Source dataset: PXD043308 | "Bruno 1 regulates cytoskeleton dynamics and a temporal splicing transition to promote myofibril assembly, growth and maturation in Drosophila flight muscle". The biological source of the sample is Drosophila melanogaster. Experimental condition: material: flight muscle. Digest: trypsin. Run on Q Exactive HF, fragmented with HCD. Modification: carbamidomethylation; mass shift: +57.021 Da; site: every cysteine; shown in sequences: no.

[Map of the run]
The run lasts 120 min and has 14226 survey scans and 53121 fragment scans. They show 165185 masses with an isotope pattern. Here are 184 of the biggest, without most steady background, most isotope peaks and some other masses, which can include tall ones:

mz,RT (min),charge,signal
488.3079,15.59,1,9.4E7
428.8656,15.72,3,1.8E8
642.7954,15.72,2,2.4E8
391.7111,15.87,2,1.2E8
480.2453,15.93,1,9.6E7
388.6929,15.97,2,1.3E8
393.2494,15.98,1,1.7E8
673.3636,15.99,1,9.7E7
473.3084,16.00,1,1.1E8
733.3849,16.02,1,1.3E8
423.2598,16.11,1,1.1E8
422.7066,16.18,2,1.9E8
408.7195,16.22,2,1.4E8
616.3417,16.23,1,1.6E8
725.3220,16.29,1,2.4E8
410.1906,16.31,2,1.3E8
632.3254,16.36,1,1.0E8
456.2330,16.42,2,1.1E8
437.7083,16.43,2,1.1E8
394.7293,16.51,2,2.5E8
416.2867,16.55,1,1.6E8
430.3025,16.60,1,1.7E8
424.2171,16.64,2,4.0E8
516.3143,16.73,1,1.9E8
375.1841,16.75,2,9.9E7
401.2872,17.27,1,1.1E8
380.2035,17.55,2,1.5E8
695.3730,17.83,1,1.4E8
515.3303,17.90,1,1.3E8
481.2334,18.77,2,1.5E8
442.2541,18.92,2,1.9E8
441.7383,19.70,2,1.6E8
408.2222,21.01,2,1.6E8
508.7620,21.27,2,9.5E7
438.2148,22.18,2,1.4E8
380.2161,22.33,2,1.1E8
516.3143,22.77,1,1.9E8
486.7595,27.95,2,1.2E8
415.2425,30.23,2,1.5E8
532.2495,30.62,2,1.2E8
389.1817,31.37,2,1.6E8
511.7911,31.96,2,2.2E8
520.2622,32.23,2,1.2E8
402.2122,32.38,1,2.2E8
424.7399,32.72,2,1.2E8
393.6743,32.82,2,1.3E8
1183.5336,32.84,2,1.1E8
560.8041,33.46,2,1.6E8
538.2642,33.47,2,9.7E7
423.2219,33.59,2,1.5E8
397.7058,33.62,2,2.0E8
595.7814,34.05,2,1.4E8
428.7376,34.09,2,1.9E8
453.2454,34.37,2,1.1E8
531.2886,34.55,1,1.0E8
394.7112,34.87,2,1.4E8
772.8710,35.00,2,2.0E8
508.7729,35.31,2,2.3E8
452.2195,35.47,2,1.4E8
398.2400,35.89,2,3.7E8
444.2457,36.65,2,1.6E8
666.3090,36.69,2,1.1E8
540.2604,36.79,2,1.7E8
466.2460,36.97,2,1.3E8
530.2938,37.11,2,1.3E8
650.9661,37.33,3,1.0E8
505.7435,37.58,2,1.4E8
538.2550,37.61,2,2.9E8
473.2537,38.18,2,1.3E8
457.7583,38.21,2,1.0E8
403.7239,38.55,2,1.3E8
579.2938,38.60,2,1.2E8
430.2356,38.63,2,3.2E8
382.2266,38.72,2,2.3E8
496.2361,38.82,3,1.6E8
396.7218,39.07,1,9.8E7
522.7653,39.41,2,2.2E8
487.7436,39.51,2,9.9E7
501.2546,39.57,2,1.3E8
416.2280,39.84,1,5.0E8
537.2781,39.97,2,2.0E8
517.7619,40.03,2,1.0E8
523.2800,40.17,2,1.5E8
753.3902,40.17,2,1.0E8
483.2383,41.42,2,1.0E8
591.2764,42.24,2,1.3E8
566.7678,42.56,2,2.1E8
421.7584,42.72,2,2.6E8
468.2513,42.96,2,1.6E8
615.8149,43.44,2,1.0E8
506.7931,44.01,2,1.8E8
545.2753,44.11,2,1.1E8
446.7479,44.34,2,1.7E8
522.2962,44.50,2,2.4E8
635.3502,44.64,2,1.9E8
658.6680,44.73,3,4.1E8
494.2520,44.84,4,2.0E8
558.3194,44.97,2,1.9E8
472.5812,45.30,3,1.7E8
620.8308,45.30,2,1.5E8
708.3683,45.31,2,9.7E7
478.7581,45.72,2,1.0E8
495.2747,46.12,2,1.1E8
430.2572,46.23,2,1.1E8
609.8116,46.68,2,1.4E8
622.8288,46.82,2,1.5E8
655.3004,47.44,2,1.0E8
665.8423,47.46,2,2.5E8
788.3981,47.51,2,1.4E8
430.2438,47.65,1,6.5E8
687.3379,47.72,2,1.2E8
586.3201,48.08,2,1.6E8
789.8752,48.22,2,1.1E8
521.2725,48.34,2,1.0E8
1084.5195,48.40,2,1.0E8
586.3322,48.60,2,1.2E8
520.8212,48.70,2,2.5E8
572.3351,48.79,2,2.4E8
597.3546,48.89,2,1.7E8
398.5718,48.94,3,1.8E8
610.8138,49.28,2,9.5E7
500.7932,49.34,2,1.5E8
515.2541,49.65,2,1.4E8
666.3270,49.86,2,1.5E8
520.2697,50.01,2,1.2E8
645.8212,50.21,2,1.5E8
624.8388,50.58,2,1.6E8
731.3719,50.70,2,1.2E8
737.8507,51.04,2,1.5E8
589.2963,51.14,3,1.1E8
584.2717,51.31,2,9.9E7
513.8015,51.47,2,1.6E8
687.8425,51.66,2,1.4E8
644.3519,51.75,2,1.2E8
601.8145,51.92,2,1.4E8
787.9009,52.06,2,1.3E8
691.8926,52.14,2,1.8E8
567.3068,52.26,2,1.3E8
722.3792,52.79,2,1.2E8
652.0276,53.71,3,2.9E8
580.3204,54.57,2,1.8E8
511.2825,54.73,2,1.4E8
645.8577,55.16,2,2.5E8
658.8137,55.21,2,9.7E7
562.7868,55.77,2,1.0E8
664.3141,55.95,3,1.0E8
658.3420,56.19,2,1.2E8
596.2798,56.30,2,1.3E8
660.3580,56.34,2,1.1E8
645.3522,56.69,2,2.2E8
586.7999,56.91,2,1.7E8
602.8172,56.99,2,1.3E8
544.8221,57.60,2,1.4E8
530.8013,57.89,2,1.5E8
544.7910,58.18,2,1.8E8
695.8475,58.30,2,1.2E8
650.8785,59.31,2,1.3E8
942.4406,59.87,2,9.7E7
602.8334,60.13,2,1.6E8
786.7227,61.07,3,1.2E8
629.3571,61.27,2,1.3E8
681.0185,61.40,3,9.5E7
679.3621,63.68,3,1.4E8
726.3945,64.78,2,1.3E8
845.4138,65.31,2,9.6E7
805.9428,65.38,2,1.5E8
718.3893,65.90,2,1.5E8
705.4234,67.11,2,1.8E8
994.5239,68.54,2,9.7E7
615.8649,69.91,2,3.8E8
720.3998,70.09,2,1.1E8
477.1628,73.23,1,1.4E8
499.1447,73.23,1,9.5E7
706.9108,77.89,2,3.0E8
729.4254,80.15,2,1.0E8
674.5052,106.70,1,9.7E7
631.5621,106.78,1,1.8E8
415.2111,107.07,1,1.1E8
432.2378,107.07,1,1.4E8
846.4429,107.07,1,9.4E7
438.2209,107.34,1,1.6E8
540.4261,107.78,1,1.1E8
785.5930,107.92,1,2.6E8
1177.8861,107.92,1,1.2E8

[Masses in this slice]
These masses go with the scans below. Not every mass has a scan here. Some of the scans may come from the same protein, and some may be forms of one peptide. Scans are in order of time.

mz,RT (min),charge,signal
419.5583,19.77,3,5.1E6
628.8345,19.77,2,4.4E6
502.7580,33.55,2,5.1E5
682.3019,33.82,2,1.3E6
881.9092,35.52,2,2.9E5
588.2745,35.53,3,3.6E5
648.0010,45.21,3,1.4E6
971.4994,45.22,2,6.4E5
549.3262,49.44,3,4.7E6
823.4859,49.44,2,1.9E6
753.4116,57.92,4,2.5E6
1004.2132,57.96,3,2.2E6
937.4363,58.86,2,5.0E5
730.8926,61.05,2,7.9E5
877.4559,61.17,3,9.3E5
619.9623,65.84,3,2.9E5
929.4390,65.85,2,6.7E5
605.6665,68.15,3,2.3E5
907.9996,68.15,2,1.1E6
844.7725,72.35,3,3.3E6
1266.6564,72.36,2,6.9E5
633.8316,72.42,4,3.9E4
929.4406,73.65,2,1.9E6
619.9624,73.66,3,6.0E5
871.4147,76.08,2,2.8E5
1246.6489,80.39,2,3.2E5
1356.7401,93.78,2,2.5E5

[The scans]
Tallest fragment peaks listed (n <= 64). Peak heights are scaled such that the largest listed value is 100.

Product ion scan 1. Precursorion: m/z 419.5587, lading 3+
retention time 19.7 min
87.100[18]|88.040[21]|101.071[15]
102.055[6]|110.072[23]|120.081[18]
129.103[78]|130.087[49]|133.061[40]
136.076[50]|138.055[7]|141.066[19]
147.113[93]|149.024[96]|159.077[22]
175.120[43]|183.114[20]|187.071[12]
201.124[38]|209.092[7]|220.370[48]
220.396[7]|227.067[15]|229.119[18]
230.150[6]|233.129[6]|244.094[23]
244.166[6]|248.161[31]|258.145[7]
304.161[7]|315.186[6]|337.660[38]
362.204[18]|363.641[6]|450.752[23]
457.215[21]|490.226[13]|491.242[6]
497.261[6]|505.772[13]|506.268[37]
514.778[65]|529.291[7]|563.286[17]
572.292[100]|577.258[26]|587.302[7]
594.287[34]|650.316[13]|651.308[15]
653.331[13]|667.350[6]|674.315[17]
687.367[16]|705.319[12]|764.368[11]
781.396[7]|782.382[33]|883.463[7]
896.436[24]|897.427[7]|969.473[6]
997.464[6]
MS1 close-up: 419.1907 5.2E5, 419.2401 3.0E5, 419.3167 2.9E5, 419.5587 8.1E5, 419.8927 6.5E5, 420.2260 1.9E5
Assignment: IDQGRPVENTK (0.99)
Protein: FI01544p (Rab1, O18332)
Fragment ions:
572.29 y10 2+
147.11 y1
129.10 y1-H2O
514.78 y9 2+
130.09 y1-NH3
201.12 a2
506.27 y9-NH3 2+
248.16 y2
450.75 y8 2+
457.22 DQGR internal
88.04 imm(D)
229.12 b2
362.20 y3
563.29 y10-H2O 2+
687.37 y6
101.07 imm(Q)
505.77 y9-H2O 2+
883.46 y8-NH3
230.15 y2-H2O
102.06 imm(E)
491.24 y4
667.35 b6

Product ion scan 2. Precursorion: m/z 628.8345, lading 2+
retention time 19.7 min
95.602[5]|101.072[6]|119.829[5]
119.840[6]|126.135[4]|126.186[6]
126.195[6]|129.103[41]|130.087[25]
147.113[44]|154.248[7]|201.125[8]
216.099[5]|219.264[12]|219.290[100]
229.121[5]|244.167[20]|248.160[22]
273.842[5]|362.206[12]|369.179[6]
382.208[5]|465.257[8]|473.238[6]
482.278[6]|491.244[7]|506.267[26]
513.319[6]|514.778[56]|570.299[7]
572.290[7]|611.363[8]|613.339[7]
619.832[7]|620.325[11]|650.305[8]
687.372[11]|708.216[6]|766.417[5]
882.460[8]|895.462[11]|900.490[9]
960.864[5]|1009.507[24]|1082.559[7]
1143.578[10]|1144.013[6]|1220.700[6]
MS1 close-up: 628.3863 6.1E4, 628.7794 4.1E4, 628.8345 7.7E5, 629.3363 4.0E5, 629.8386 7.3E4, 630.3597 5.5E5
The same neutral mass as scan 1, in a different charge state and at about the same time. Shared peaks include that scan's b2, y1, y2, y3, y4, y6, y9 2+ and y10 2+.
Assignment: IDQGRPVENTK (0.99)
Protein: FI01544p (Rab1, O18332)
Fragment ions:
514.78 y9 2+
147.11 y1
129.10 y1-H2O
506.27 y9-NH3 2+
130.09 y1-NH3
1009.51 b9
248.16 y2
362.21 y3
620.33 prec-NH3 2+
687.37 y6
895.46 b8
1143.58 y10
900.49 y8
201.13 a2
619.83 prec-H2O 2+
491.24 y4
570.30 b5
572.29 y10 2+
473.24 y4-H2O
101.07 imm(Q)
766.42 b7
229.12 b2
216.10 NT internal

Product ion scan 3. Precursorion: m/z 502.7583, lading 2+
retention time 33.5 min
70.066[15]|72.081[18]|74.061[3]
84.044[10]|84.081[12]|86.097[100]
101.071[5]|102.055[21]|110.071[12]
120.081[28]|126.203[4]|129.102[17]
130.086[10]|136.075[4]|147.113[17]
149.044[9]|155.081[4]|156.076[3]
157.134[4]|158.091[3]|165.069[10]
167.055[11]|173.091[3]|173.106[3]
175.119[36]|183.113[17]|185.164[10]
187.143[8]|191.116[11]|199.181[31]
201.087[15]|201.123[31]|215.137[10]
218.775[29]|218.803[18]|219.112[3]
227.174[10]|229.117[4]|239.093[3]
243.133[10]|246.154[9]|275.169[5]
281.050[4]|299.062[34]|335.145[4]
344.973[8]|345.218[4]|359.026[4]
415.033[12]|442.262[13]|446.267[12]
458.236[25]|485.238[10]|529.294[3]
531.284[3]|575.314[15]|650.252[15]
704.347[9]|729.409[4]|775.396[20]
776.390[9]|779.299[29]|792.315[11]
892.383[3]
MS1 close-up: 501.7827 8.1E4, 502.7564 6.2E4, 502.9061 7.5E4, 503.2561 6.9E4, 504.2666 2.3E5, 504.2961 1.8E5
Assignment: M(ox)QSLSPPTK (0.90); EVAEETGIR as its M+1 isotope (0.05)
Protein: Mitoferrin (mfrn, Q9VAY3)
Fragment ions for the leading candidate:
86.10 imm(L/I)
147.11 y1
129.10 y1-H2O
70.07 imm(P)
442.26 y4
84.08 imm(K-NH3)
84.04 imm(Q-NH3)
130.09 y1-NH3
101.07 imm(Q)
729.41 y7
74.06 imm(T)
529.29 y5

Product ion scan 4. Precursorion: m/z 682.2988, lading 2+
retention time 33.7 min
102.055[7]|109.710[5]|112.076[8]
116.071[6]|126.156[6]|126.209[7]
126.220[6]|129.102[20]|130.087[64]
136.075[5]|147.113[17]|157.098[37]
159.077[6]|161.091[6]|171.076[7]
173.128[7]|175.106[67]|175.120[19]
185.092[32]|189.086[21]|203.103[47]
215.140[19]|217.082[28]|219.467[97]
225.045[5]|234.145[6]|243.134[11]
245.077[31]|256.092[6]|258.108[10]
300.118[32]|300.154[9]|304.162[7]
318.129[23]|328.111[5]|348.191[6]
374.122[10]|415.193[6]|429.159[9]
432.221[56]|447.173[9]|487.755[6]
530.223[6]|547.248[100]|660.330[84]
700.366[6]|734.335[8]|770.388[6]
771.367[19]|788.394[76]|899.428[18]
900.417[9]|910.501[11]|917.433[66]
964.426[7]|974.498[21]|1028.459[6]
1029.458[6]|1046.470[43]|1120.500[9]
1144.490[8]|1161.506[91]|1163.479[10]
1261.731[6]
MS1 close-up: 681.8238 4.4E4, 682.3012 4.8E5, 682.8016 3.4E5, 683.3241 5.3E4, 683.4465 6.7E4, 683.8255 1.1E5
Assignment: TTDEEQIDQER (0.90)
Protein: Mitoferrin (mfrn, Q9VAY3)
Fragment ions:
547.25 y4
1161.51 y9
660.33 y5
788.39 y6
175.11 a2
917.43 y7
432.22 y3
203.10 b2
1046.47 y8
185.09 b2-H2O
300.12 b3-H2O
245.08 DE internal
217.08 TD internal
318.13 b3
189.09 TD-CO internal
771.37 y6-NH3
175.12 y1
899.43 y7-H2O
258.11 EQ internal
374.12 DEE internal
429.16 b4-H2O
900.42 y7-NH3
447.17 b4
1144.49 y9-NH3
102.06 imm(E)
304.16 y2
1029.46 y8-NH3
530.22 y4-NH3
770.39 y6-H2O
1028.46 y8-H2O
415.19 y3-NH3

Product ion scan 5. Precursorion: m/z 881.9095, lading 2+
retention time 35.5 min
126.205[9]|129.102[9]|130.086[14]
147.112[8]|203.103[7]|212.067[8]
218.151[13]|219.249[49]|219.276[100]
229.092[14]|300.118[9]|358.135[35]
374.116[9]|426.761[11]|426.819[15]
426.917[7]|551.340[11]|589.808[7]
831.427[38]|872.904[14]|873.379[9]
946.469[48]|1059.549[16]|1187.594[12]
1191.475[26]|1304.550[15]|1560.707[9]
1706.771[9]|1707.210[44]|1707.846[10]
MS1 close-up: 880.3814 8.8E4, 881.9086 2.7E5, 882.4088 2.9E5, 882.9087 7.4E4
Relative to scan 4, the neutral mass is about 399.22 Da heavier. The peaks in common include scan 4's b2. Shifted by that mass: scan 4's y3 to 831.43 (y7 here), y4 to 946.47 (y8 here), y5 to 1059.55 (y9 here), y6 to 1187.59 (y10 here), y9 to 1560.71 (y13 here).
Assignment: TTDEEQIDQEREAAK (0.99)
Protein: Mitoferrin (mfrn, Q9VAY3)
Fragment ions:
946.47 y8
831.43 y7
1059.55 y9
130.09 y1-NH3
872.90 prec-H2O 2+
218.15 y2
1187.59 y10
1560.71 y13
300.12 b3-H2O
374.12 DEE internal
129.10 y1-H2O
873.38 prec-NH3 2+
147.11 y1
203.10 b2

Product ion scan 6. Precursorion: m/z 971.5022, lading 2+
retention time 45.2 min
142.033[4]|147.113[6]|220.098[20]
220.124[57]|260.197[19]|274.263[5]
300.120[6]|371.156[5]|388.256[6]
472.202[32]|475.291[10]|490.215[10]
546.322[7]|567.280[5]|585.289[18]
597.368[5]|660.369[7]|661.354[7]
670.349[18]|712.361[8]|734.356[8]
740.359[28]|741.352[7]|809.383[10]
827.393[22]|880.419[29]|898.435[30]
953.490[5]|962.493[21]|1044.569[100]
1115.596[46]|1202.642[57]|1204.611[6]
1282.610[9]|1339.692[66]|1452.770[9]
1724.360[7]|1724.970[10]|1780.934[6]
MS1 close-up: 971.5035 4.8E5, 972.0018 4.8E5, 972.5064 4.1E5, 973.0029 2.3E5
Assignment: DTTATLHSAPTSVNASGAIK (0.99)
Protein: Mitoferrin (mfrn, Q9VAY3)
Fragment ions:
1044.57 y11
1339.69 y14
1202.64 y13
1115.60 y12
472.20 b5-H2O
898.44 b9
880.42 b9-H2O
740.36 b7
827.39 b8
962.49 prec-H2O 2+
260.20 y2
670.35 y14 2+
585.29 b6-H2O
490.22 b5
809.38 b8-H2O
475.29 y5
1452.77 y15
1282.61 b13
734.36 b15 2+
712.36 a7
660.37 y7
546.32 y6
661.35 y14-H2O 2+
147.11 y1
388.26 y4
300.12 b3-H2O
371.16 b4-H2O

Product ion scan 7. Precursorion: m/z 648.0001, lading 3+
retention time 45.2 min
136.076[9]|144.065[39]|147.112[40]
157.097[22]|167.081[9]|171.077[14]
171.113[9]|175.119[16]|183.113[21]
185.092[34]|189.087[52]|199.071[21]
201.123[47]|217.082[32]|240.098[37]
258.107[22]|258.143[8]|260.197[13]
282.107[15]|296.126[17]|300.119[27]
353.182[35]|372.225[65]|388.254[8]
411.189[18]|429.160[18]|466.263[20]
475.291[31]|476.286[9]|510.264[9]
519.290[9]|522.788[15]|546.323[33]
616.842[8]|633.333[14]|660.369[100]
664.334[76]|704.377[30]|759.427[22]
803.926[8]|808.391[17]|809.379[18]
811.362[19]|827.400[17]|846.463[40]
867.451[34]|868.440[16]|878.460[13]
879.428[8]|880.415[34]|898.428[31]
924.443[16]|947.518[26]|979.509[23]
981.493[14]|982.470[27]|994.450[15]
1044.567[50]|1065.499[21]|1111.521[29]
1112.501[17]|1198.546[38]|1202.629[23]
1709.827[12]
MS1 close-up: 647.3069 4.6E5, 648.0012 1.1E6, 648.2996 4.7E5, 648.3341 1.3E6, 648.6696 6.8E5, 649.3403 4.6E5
Same neutral mass as scan 6, at another charge and at about the same time. Shared peaks include that scan's y1, y2, y4, y5, y6, y7, y11 and y13.
Assignment: DTTATLHSAPTSVNASGAIK (0.99)
Protein: Mitoferrin (mfrn, Q9VAY3)
Fragment ions:
660.37 y7
189.09 a2
1044.57 y11
147.11 y1
846.46 y9
880.42 b9-H2O
546.32 y6
217.08 b2
475.29 y5
898.43 b9
300.12 b3-H2O
947.52 y10
1202.63 y13
759.43 y8
199.07 b2-H2O
809.38 b8-H2O
827.40 b8
522.79 y11 2+
260.20 y2
388.25 y4
803.93 y17-H2O 2+

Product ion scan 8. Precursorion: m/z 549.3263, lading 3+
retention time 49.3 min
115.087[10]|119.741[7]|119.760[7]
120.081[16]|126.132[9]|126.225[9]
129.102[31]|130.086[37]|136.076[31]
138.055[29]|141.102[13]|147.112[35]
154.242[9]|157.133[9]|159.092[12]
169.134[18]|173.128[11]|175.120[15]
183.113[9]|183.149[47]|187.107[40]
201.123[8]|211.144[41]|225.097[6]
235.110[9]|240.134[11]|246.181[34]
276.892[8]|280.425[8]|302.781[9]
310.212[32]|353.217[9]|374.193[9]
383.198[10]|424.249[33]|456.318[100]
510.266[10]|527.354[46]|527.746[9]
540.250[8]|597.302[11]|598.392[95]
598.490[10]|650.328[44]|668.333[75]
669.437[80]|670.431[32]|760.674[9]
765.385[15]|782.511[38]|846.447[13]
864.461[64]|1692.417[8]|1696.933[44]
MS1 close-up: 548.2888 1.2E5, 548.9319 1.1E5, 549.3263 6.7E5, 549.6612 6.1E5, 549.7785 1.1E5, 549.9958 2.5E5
Assignment: TTAVHSAPVLAAAPIVK (0.99)
Protein: LP19160p (Dmel\CG13044, Q9VV23)
Fragment ions:
456.32 y4
598.39 y6
669.44 y7
668.33 b7
864.46 b9
183.15 PI-CO internal
527.35 y5
650.33 b7-H2O
211.14 PI internal
782.51 y8
130.09 y1-NH3
147.11 y1
246.18 y2
310.21 PVL internal
129.10 y1-H2O
765.39 b8
846.45 b9-H2O
240.13 AAP internal
597.30 b6
510.27 b5
383.20 b8 2+
374.19 b8-H2O 2+
353.22 AAPI internal
225.10 HS internal

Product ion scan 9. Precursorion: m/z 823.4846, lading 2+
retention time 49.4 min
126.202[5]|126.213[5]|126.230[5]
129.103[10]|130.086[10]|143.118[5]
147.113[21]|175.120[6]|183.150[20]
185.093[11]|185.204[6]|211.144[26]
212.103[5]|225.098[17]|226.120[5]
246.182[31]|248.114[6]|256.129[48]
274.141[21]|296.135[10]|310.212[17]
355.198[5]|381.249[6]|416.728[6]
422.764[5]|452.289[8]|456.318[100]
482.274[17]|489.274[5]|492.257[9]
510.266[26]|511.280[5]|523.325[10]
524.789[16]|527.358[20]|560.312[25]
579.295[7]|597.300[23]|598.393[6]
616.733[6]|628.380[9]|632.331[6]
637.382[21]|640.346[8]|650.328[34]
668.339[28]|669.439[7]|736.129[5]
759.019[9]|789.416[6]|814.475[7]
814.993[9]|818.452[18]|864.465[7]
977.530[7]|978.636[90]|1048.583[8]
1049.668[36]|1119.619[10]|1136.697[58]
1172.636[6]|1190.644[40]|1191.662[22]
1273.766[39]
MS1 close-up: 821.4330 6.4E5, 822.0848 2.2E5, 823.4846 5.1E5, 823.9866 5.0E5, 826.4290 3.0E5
The same neutral mass as scan 8, at another charge and at about the same time. The peaks in common include that scan's b7, b9, y1, y2, y4, y5, y6 and y7.
Assignment: TTAVHSAPVLAAAPIVK (0.99)
Protein: LP19160p (Dmel\CG13044, Q9VV23)
Fragment ions:
456.32 y4
978.64 y10
1136.70 y12
256.13 b3-H2O
1190.64 b13
1273.77 y13
1049.67 y11
650.33 b7-H2O
246.18 y2
668.34 b7
211.14 PI internal
510.27 b5
560.31 b12 2+
597.30 b6
637.38 y13 2+
147.11 y1
274.14 b3
527.36 y5
183.15 PI-CO internal
482.27 a5
225.10 HS internal
310.21 PVL internal
524.79 b11 2+
185.09 b2-H2O
1119.62 b12
130.09 y1-NH3
129.10 y1-H2O
296.14 HSA internal
523.33 PVLAAA internal
492.26 b5-H2O
628.38 y13-H2O 2+
1048.58 b11
640.35 a7
452.29 PVLAA internal
669.44 y7
977.53 b10
579.30 b6-H2O
864.47 b9
814.48 prec-H2O 2+
598.39 y6
1172.64 b13-H2O
381.25 APVL internal
489.27 b10 2+
355.20 b4-H2O

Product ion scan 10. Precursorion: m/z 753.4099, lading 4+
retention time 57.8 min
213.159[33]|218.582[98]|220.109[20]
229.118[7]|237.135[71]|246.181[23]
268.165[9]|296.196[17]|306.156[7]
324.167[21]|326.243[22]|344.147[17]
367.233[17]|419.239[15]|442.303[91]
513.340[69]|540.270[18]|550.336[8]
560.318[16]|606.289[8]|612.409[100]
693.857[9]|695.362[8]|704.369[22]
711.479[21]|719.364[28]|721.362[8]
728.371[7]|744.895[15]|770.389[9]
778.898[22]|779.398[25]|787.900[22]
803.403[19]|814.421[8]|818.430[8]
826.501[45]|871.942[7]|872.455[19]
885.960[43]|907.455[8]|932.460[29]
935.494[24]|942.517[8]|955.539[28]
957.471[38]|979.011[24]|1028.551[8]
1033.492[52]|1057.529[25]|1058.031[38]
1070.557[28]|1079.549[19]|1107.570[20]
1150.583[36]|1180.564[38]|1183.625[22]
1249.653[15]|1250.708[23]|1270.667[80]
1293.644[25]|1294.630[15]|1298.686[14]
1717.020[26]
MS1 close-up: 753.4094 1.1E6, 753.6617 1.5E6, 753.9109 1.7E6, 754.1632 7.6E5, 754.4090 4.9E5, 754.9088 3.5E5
Assignment: SVPTAVSHQSLTQVHSTPVVEDVVAPVVK (0.90)
Protein: LP19160p (Dmel\CG13044, Q9VV23)
Fragment ions:
612.41 y6
442.30 y4
513.34 y5
826.50 y8
1150.58 b22 2+
955.54 y9
779.40 b8
979.01 b19 2+
246.18 y2
711.48 y7
324.17 VSH internal
1107.57 b11
540.27 PVVED internal
344.15 VED internal
296.20 PVV internal
367.23 VVAP internal
1249.65 b24 2+
268.17 VAP internal
907.46 b9
1028.55 b20 2+
306.16 VSH-H2O internal
871.94 b17-H2O 2+

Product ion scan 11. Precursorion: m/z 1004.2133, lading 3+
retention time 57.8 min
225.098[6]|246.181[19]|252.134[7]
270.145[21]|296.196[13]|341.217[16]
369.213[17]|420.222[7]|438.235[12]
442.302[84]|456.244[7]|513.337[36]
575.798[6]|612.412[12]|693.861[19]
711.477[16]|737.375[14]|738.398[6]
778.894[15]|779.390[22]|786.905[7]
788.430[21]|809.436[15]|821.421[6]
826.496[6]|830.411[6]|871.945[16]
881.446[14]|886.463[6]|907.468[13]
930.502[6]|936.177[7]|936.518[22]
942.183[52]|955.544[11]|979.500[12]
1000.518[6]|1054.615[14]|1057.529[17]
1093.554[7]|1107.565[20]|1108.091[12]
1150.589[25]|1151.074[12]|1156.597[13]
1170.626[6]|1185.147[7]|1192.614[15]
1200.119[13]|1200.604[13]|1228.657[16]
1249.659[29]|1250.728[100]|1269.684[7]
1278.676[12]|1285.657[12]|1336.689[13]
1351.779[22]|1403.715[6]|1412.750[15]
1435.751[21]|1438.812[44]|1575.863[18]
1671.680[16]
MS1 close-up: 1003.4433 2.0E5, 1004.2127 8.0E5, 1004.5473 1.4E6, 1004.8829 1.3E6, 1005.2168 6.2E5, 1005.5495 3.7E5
The same neutral mass as scan 10, in a different charge state and at about the same time. The peaks in common include that scan's b24 2+, y2, y4, y5, y6, y7, y8 and y9.
Assignment: SVPTAVSHQSLTQVHSTPVVEDVVAPVVK (0.99)
Protein: LP19160p (Dmel\CG13044, Q9VV23)
Fragment ions:
1250.73 y12
442.30 y4
942.18 y27 3+
1438.81 y14
513.34 y5
1249.66 b24 2+
1150.59 b22 2+
1351.78 y13
779.39 b8
1435.75 b14
788.43 y15 2+
270.15 PTA internal
1107.57 b11
246.18 y2
1575.86 y15
369.21 VPTA internal
711.48 y7
871.95 b17-H2O 2+
1228.66 y23 2+
1412.75 y27 2+
1054.62 y10
1200.12 b23 2+
1336.69 b13
907.47 b9
296.20 PVV internal
438.24 b5-H2O
1108.09 y21-NH3 2+
612.41 y6
955.54 y9
1185.15 y22 2+
456.24 b5
786.91 b15 2+
1269.68 y24-NH3 2+
252.13 PTA-H2O internal
826.50 y8
830.41 b16 2+
225.10 SH internal
821.42 b16-H2O 2+

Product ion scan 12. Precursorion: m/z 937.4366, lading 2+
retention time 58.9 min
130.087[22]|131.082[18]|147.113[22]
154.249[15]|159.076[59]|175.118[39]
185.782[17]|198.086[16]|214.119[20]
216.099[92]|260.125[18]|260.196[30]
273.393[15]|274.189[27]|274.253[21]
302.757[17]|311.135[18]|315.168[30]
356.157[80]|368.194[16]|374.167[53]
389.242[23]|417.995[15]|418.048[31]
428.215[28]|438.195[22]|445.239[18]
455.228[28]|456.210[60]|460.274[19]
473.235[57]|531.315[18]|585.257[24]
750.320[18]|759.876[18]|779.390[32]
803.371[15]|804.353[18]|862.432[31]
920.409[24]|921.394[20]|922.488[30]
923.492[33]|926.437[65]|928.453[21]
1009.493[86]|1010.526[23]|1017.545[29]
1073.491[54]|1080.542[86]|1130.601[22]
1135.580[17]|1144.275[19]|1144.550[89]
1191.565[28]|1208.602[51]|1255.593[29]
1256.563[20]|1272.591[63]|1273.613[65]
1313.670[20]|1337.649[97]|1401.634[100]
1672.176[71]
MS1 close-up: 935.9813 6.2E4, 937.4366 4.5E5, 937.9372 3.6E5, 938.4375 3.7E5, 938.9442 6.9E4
Assignment: SATNVEQAFM(ox)TM(ox)AAEIK (0.99)
Protein: FI01544p (Rab1, O18332)
Fragment ions:
1401.63 y12
216.10 TN internal
1144.55 y10
1080.54 y10-CH4SO
356.16 b4-H2O
926.44 y8
1272.59 y11
456.21 b5-NH3
159.08 b2
473.24 b5
1073.49 y9
374.17 b4
1208.60 y11-CH4SO
779.39 y7
862.43 y8-CH4SO
260.20 y2
315.17 TNV internal
428.22 VEQA internal
455.23 b5-H2O
585.26 b6-NH3
389.24 y3
130.09 y1-NH3
147.11 y1
214.12 NV internal
460.27 y4
445.24 a5
260.13 b3
131.08 a2
531.32 y5
198.09 TN-H2O internal

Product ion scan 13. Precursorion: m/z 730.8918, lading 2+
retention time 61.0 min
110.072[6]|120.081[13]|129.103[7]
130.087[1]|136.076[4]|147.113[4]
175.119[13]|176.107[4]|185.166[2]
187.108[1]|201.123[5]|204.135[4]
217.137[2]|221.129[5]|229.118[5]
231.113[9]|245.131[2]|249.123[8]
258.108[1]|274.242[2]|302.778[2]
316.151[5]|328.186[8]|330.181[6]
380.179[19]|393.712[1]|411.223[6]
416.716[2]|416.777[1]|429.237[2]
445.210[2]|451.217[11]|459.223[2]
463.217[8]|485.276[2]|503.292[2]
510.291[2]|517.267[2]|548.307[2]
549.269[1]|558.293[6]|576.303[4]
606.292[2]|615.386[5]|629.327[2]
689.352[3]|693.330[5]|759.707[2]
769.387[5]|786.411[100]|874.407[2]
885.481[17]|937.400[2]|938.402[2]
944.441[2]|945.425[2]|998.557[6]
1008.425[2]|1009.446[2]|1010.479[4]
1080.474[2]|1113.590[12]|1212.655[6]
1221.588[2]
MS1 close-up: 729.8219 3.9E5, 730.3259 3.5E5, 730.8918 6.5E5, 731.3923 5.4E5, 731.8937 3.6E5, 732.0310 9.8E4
Assignment: FTVDLVPGENTIR (0.99)
Protein: tyrosinase (Q27598)
Fragment ions:
786.41 y7
885.48 y8
175.12 y1
120.08 imm(F)
1113.59 y10
231.11 b2-H2O
328.19 VDL internal
463.22 b4
249.12 b2
330.18 b3-H2O
1212.66 y11
998.56 y9
558.29 b5-H2O
221.13 a2
316.15 TVD internal
229.12 DL internal
201.12 TV internal
769.39 y7-NH3
576.30 b5
689.35 y6
503.29 y4
445.21 b4-H2O
429.24 TVDL internal
548.31 a5
485.28 y4-H2O
393.71 y7 2+

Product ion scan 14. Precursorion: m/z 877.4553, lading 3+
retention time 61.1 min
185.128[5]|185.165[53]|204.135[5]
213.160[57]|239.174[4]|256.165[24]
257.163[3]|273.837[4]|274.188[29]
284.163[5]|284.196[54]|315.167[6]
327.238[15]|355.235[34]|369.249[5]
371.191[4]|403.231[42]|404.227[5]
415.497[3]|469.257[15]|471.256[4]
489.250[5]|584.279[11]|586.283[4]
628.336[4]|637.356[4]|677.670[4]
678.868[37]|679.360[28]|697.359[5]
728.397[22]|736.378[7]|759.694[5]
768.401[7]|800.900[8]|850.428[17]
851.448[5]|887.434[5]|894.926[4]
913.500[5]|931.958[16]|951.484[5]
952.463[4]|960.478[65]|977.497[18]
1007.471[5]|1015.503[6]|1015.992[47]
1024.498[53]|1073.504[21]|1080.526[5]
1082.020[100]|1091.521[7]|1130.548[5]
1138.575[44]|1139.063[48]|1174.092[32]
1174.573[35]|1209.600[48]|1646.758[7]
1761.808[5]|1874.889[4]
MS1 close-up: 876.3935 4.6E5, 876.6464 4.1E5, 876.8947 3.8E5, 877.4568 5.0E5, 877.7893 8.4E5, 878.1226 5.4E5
Assignment: VLAAIDQGYVEDSSGNR(me)IPLDEVR (0.70); VLAAIDQGYVED(me)SSGNRIPLDEVR (0.05); something else (0.25)
Protein: tyrosinase (Q27598), if the peptide is right
Fragment ions for the leading candidate:
1082.02 y19 2+
960.48 y17 2+
213.16 b2
284.20 b3
1024.50 y18 2+
185.17 a2
1209.60 y22 2+
1015.99 y18-NH3 2+
403.23 y3
678.87 y12 2+
355.24 b4
1174.09 y21 2+
274.19 y2
256.17 LAA internal
728.40 y6
1073.50 y19-NH3 2+
850.43 y15 2+
931.96 y16 2+
327.24 a4
800.90 y14 2+
736.38 y13 2+
1015.50 y18-H2O 2+
369.25 LAAI internal
185.13 LA internal
371.19 AAID internal
257.16 y2-NH3

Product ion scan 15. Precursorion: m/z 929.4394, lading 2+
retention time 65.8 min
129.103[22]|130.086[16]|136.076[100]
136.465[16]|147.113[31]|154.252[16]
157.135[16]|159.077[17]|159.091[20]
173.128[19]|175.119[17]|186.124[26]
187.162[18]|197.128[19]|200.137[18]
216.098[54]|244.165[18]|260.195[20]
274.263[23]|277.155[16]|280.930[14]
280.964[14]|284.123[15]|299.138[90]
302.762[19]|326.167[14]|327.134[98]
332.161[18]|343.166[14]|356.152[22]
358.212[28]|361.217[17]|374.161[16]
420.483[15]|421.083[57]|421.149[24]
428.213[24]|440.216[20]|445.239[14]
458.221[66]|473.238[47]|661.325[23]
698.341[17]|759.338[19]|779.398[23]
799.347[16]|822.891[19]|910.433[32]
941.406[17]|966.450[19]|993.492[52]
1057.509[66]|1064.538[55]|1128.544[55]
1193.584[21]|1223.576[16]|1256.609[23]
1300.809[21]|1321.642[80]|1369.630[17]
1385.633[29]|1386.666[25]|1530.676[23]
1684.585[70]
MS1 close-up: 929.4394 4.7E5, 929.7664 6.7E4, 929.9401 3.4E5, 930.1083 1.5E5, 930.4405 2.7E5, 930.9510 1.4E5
Against scan 12, the neutral mass is about 15.99 Da lighter. Shared peaks include that scan's b2, b4, b5, y1, y2 and y7. Shifted by that mass: scan 12's y8 to 910.43, y9 to 1057.51, y10 to 1128.54, y11 to 1256.61, y12 to 1385.63.
Assignment: SATNVEQAFMTM(ox)AAEIK (0.98)
Protein: FI01544p (Rab1, O18332)
Fragment ions:
1321.64 y12-CH4SO
1057.51 y9
1128.54 y10
473.24 b5
910.43 y8
147.11 y1
1385.63 y12
428.21 VEQA internal
661.33 y6-NH3
1256.61 y11
779.40 y7
356.15 b4-H2O
129.10 y1-H2O
260.20 y2
159.08 b2
374.16 b4
130.09 y1-NH3
445.24 a5

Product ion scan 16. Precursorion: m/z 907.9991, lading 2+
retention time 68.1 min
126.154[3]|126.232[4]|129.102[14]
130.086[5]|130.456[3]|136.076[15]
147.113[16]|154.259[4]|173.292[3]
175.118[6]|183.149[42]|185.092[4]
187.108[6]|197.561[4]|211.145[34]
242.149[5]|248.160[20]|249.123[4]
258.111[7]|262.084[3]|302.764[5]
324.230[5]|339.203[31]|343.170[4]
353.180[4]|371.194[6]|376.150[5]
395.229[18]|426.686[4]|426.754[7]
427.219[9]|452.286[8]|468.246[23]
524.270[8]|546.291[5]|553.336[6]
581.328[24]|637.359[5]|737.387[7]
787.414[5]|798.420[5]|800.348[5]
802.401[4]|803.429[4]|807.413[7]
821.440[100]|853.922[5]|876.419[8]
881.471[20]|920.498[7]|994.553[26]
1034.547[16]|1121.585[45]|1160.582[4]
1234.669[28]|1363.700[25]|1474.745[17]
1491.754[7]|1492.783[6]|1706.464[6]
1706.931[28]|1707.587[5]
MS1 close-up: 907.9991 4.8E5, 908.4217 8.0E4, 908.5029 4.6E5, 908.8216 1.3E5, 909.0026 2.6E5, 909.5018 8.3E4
Assignment: IPIQELSNVPSLEFTK (0.99)
Protein: tyrosinase (Q27598)
Fragment ions:
821.44 y7
1121.59 y10
183.15 a2
211.15 b2
339.20 PIQ internal
1234.67 y11
994.55 b9
1363.70 y12
581.33 b5
468.25 PIQE internal
248.16 y2
395.23 y3
1474.75 y13-NH3
1034.55 y9
147.11 y1
129.10 y1-H2O
427.22 PSLE internal
524.27 y4
452.29 b4
737.39 y13-H2O 2+
1491.75 y13
920.50 y8
258.11 QE internal
371.19 IQE internal
553.34 a5
130.09 y1-NH3
324.23 b3
242.15 IQ internal
637.36 y5
803.43 y7-H2O
185.09 PS internal
353.18 IQE-H2O internal
249.12 FT internal

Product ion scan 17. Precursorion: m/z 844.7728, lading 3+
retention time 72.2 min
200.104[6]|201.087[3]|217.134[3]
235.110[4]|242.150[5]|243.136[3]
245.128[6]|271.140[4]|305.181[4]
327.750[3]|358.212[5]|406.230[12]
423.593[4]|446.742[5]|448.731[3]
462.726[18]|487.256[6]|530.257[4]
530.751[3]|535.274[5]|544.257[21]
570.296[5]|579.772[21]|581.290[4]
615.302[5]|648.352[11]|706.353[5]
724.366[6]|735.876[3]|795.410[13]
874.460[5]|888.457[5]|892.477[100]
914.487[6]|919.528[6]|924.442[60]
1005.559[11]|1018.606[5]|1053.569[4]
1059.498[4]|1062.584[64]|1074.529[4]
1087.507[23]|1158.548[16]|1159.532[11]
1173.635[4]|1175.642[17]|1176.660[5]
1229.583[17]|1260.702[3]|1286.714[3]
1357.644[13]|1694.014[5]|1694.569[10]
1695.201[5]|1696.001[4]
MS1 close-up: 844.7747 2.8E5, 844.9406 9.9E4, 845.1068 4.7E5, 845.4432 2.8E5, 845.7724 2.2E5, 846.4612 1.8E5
Assignment: VVDHTTAAEYAAQLGIPFLETSAK (0.99)
Protein: FI01544p (Rab1, O18332)
Fragment ions:
892.48 y8
1062.58 y10
924.44 b9
1087.51 b10
579.77 b11 2+
544.26 b10 2+
462.73 b9 2+
1229.58 b12
1158.55 b11
795.41 b8
1357.64 b13
406.23 y4
648.35 y6
1005.56 y9
487.26 PFLE internal
724.37 b7
200.10 AQ internal
245.13 PF internal
706.35 b7-H2O
874.46 y8-H2O
535.27 y5
358.21 IPF internal
615.30 b12 2+
446.74 y8 2+
242.15 QL internal
305.18 y3
235.11 YA internal
271.14 AAQ internal
735.88 b14 2+
217.13 PF-CO internal
1286.71 y12-NH3
201.09 AE internal
243.14 LE internal

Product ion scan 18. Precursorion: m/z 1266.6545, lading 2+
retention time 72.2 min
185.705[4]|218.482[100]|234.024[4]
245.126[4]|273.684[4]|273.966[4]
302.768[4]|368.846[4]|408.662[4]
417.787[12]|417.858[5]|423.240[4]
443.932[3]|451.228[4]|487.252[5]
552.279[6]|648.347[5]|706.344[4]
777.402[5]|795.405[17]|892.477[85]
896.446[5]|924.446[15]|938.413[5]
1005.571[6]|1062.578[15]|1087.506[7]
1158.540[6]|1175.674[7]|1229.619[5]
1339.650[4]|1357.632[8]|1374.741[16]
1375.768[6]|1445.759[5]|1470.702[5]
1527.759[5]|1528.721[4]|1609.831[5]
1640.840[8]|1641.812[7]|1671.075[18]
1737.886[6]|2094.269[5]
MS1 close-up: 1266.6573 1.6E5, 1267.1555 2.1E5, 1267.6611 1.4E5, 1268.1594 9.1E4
The same neutral mass as scan 17, at another charge and at about the same time. The peaks in common include that scan's b9, b10, b11, b13, y6, y8, y9 and y10.
Assignment: VVDHTTAAEYAAQLGIPFLETSAK (0.99)
Protein: FI01544p (Rab1, O18332)
Fragment ions:
892.48 y8
795.41 b8
1374.74 y13
1062.58 y10
924.45 b9
1357.63 b13
1640.84 b16
1175.67 y11
1087.51 b10
552.28 b5
1005.57 y9
1158.54 b11
1737.89 b17
777.40 b8-H2O
648.35 y6
1470.70 b14
487.25 PFLE internal
1527.76 b15
896.45 y17-NH3 2+
451.23 b4
1339.65 b13-H2O
706.34 b7-H2O

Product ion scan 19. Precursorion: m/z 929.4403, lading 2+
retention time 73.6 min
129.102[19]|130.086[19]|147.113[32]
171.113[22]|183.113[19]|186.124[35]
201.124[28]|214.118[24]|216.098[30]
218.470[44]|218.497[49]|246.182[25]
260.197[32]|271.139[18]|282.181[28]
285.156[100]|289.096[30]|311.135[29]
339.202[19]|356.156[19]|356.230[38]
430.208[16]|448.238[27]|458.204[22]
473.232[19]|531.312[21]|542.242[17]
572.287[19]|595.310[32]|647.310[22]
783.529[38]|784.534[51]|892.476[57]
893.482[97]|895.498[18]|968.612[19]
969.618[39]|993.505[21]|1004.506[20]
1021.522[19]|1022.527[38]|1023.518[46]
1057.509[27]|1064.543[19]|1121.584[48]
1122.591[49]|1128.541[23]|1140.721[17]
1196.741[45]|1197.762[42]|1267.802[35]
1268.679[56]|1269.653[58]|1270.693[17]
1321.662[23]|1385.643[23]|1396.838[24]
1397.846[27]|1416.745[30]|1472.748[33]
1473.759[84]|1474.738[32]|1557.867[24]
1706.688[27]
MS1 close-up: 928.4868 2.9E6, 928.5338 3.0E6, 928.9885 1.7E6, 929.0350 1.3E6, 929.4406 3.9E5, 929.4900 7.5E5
Assignment: SATNVEQAFM(ox)TMAAEIK (0.45); SATNVEQAFMTM(ox)AAEIK (0.40)
Protein: FI01544p (Rab1, O18332)
Fragment ions for the leading candidate:
260.20 y2
147.11 y1
1057.51 y9
1385.64 y12
1128.54 y10
993.51 y9-CH4SO
531.31 y5
130.09 y1-NH3
473.23 b5
129.10 y1-H2O
356.16 b4-H2O
1064.54 y10-CH4SO

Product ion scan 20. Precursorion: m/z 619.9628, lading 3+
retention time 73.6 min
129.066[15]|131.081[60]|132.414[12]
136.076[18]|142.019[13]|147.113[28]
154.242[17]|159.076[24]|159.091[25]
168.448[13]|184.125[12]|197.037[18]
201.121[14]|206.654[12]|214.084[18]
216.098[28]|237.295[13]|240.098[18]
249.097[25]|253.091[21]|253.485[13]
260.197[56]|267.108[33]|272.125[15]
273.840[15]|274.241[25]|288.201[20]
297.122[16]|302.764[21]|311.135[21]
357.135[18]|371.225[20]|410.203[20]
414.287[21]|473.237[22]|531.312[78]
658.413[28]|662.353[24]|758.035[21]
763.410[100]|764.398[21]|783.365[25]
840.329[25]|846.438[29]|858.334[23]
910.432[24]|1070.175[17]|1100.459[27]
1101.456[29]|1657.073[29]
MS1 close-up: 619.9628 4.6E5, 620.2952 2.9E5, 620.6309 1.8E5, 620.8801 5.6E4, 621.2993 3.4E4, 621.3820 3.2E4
Same neutral mass as scan 15, in a different charge state, but 8 min later. A modification may sit on another residue here, which would move the fragments between the two sites. Recurring here: scan 15's b2, b5, y1, y2 and y8.
Assignment: SATNVEQAFM(ox)TMAAEIK (0.99)
Protein: FI01544p (Rab1, O18332)
Fragment ions:
763.41 y7
531.31 y5
131.08 a2
260.20 y2
846.44 y8-CH4SO
147.11 y1
783.37 b8-H2O
662.35 y6
159.08 b2
910.43 y8
473.24 b5
371.23 y3-H2O
357.14 b4-NH3
272.13 AAE internal

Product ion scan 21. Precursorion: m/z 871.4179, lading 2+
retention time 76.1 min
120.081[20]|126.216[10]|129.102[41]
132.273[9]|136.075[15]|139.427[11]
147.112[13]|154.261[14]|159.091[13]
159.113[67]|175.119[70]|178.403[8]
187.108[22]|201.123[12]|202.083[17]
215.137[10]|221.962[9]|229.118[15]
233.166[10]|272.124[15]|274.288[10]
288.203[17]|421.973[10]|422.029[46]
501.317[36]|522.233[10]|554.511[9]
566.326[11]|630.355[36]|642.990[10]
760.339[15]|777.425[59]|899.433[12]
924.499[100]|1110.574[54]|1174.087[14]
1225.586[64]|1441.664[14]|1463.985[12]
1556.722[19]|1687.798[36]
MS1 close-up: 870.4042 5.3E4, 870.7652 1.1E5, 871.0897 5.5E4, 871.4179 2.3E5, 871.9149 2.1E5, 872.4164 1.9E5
Assignment: SVNSEDWFFENVLR (0.90)
Protein: Tyrosine-protein kinase Src64B (Src64B, P00528)
Fragment ions:
924.50 y7
175.12 y1
159.11 a2
1225.59 y9
777.43 y6
1110.57 y8
630.36 y5
501.32 y4
187.11 b2
120.08 imm(F)
202.08 NS internal
288.20 y2
1441.66 y11
159.09 imm(W)

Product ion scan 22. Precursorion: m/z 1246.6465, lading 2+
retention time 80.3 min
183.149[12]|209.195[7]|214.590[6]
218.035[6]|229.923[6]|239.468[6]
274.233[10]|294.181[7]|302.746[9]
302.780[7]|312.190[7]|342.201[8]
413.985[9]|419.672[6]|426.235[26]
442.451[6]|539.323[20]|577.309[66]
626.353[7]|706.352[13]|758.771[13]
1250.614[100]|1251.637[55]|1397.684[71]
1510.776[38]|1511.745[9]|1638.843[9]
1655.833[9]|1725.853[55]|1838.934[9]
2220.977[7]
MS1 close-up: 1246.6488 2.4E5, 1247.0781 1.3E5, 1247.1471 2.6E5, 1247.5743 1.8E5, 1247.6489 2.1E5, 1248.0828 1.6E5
Assignment: EVPITNISQIFPSNFVEPSAFR (0.90)
Protein: tyrosinase (Q27598)
Fragment ions:
1250.61 y11
1397.68 y12
577.31 y5
1725.85 y15
1510.78 y13
426.24 PITN internal
539.32 PITNI internal
706.35 y6
1838.93 y16
1638.84 y14
312.19 PIT internal
294.18 PIT-H2O internal
626.35 PITNIS internal

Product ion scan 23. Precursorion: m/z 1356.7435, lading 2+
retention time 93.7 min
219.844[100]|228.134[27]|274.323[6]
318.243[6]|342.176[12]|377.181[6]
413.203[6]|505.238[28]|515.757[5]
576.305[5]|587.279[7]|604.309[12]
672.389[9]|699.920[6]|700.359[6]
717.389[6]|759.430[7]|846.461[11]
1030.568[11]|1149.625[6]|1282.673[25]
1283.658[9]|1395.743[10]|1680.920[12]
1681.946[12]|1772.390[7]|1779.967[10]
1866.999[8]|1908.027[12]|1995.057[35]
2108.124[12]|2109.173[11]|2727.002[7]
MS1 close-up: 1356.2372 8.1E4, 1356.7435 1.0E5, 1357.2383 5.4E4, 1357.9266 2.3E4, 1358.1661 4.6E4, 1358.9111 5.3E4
Assignment: NLNYVISGAVATLIHDAISSPTDVIK as its M+1 isotope (0.99)
Protein: Mitoferrin (mfrn, Q9VAY3)
Fragment ions:
1995.06 y20
505.24 b4
228.13 b2
1282.67 y12
2108.12 y21
1680.92 y16
342.18 b3
604.31 b5
1908.03 y19
1030.57 y10
846.46 y8
1779.97 y17
1395.74 y13
672.39 y6
759.43 y7
587.28 b5-NH3
717.39 b6
413.20 PTDV internal
700.36 b6-NH3
377.18 NYV internal

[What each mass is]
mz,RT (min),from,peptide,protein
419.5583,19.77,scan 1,IDQGRPVENTK,Rab1
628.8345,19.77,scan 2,IDQGRPVENTK,Rab1
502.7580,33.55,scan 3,M(ox)QSLSPPTK,mfrn
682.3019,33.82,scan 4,TTDEEQIDQER,mfrn
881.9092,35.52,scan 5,TTDEEQIDQEREAAK,mfrn
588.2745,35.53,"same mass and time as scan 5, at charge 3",TTDEEQIDQEREAAK,mfrn
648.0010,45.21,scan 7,DTTATLHSAPTSVNASGAIK,mfrn
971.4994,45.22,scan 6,DTTATLHSAPTSVNASGAIK,mfrn
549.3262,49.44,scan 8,TTAVHSAPVLAAAPIVK,LP19160p (Q9VV23)
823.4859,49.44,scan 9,TTAVHSAPVLAAAPIVK,LP19160p (Q9VV23)
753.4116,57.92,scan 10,SVPTAVSHQSLTQVHSTPVVEDVVAPVVK,LP19160p (Q9VV23)
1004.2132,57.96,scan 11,SVPTAVSHQSLTQVHSTPVVEDVVAPVVK,LP19160p (Q9VV23)
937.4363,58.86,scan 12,SATNVEQAFM(ox)TM(ox)AAEIK,Rab1
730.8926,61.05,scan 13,FTVDLVPGENTIR,tyrosinase (Q27598)
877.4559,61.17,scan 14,VLAAIDQGYVEDSSGNR(me)IPLDEVR (uncertain),"tyrosinase (Q27598), if the peptide is right"
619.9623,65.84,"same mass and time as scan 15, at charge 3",SATNVEQAFMTM(ox)AAEIK,Rab1
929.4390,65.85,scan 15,SATNVEQAFMTM(ox)AAEIK,Rab1
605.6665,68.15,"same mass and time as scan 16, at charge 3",IPIQELSNVPSLEFTK,tyrosinase (Q27598)
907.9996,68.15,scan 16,IPIQELSNVPSLEFTK,tyrosinase (Q27598)
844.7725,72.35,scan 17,VVDHTTAAEYAAQLGIPFLETSAK,Rab1
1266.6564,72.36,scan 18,VVDHTTAAEYAAQLGIPFLETSAK,Rab1
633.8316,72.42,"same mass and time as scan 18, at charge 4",VVDHTTAAEYAAQLGIPFLETSAK,Rab1
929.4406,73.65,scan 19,SATNVEQAFM(ox)TMAAEIK (site uncertain),Rab1
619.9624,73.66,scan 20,SATNVEQAFM(ox)TMAAEIK,Rab1
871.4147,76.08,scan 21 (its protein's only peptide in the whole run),SVNSEDWFFENVLR,Src64B (rests on one peptide)
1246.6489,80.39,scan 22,EVPITNISQIFPSNFVEPSAFR,tyrosinase (Q27598)
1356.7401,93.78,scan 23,NLNYVISGAVATLIHDAISSPTDVIK as its M+1 isotope,mfrn

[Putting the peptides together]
- Scans 1, 2, 12, 15, 17, 18, 19 and 20: 3 peptides of FI01544p (Rab1, O18332). These scans cover residues 133-173 and 191-201 of its 205 residues.
- Scans 3, 4, 5, 6, 7 and 23: 5 peptides of Mitoferrin (mfrn, Q9VAY3). These scans cover residues 42-50, 107-132, 310-324 and 327-346 of its 379 residues.
- Scans 8, 9, 10 and 11: 2 peptides of LP19160p (Dmel\CG13044, Q9VV23). These scans cover residues 51-96 of its 155 residues.
- Scans 13, 16 and 22: 3 peptides of tyrosinase (Q27598). These scans cover residues 61-76, 143-164 and 537-549 of its 690 residues. Scan 14 may belong here too.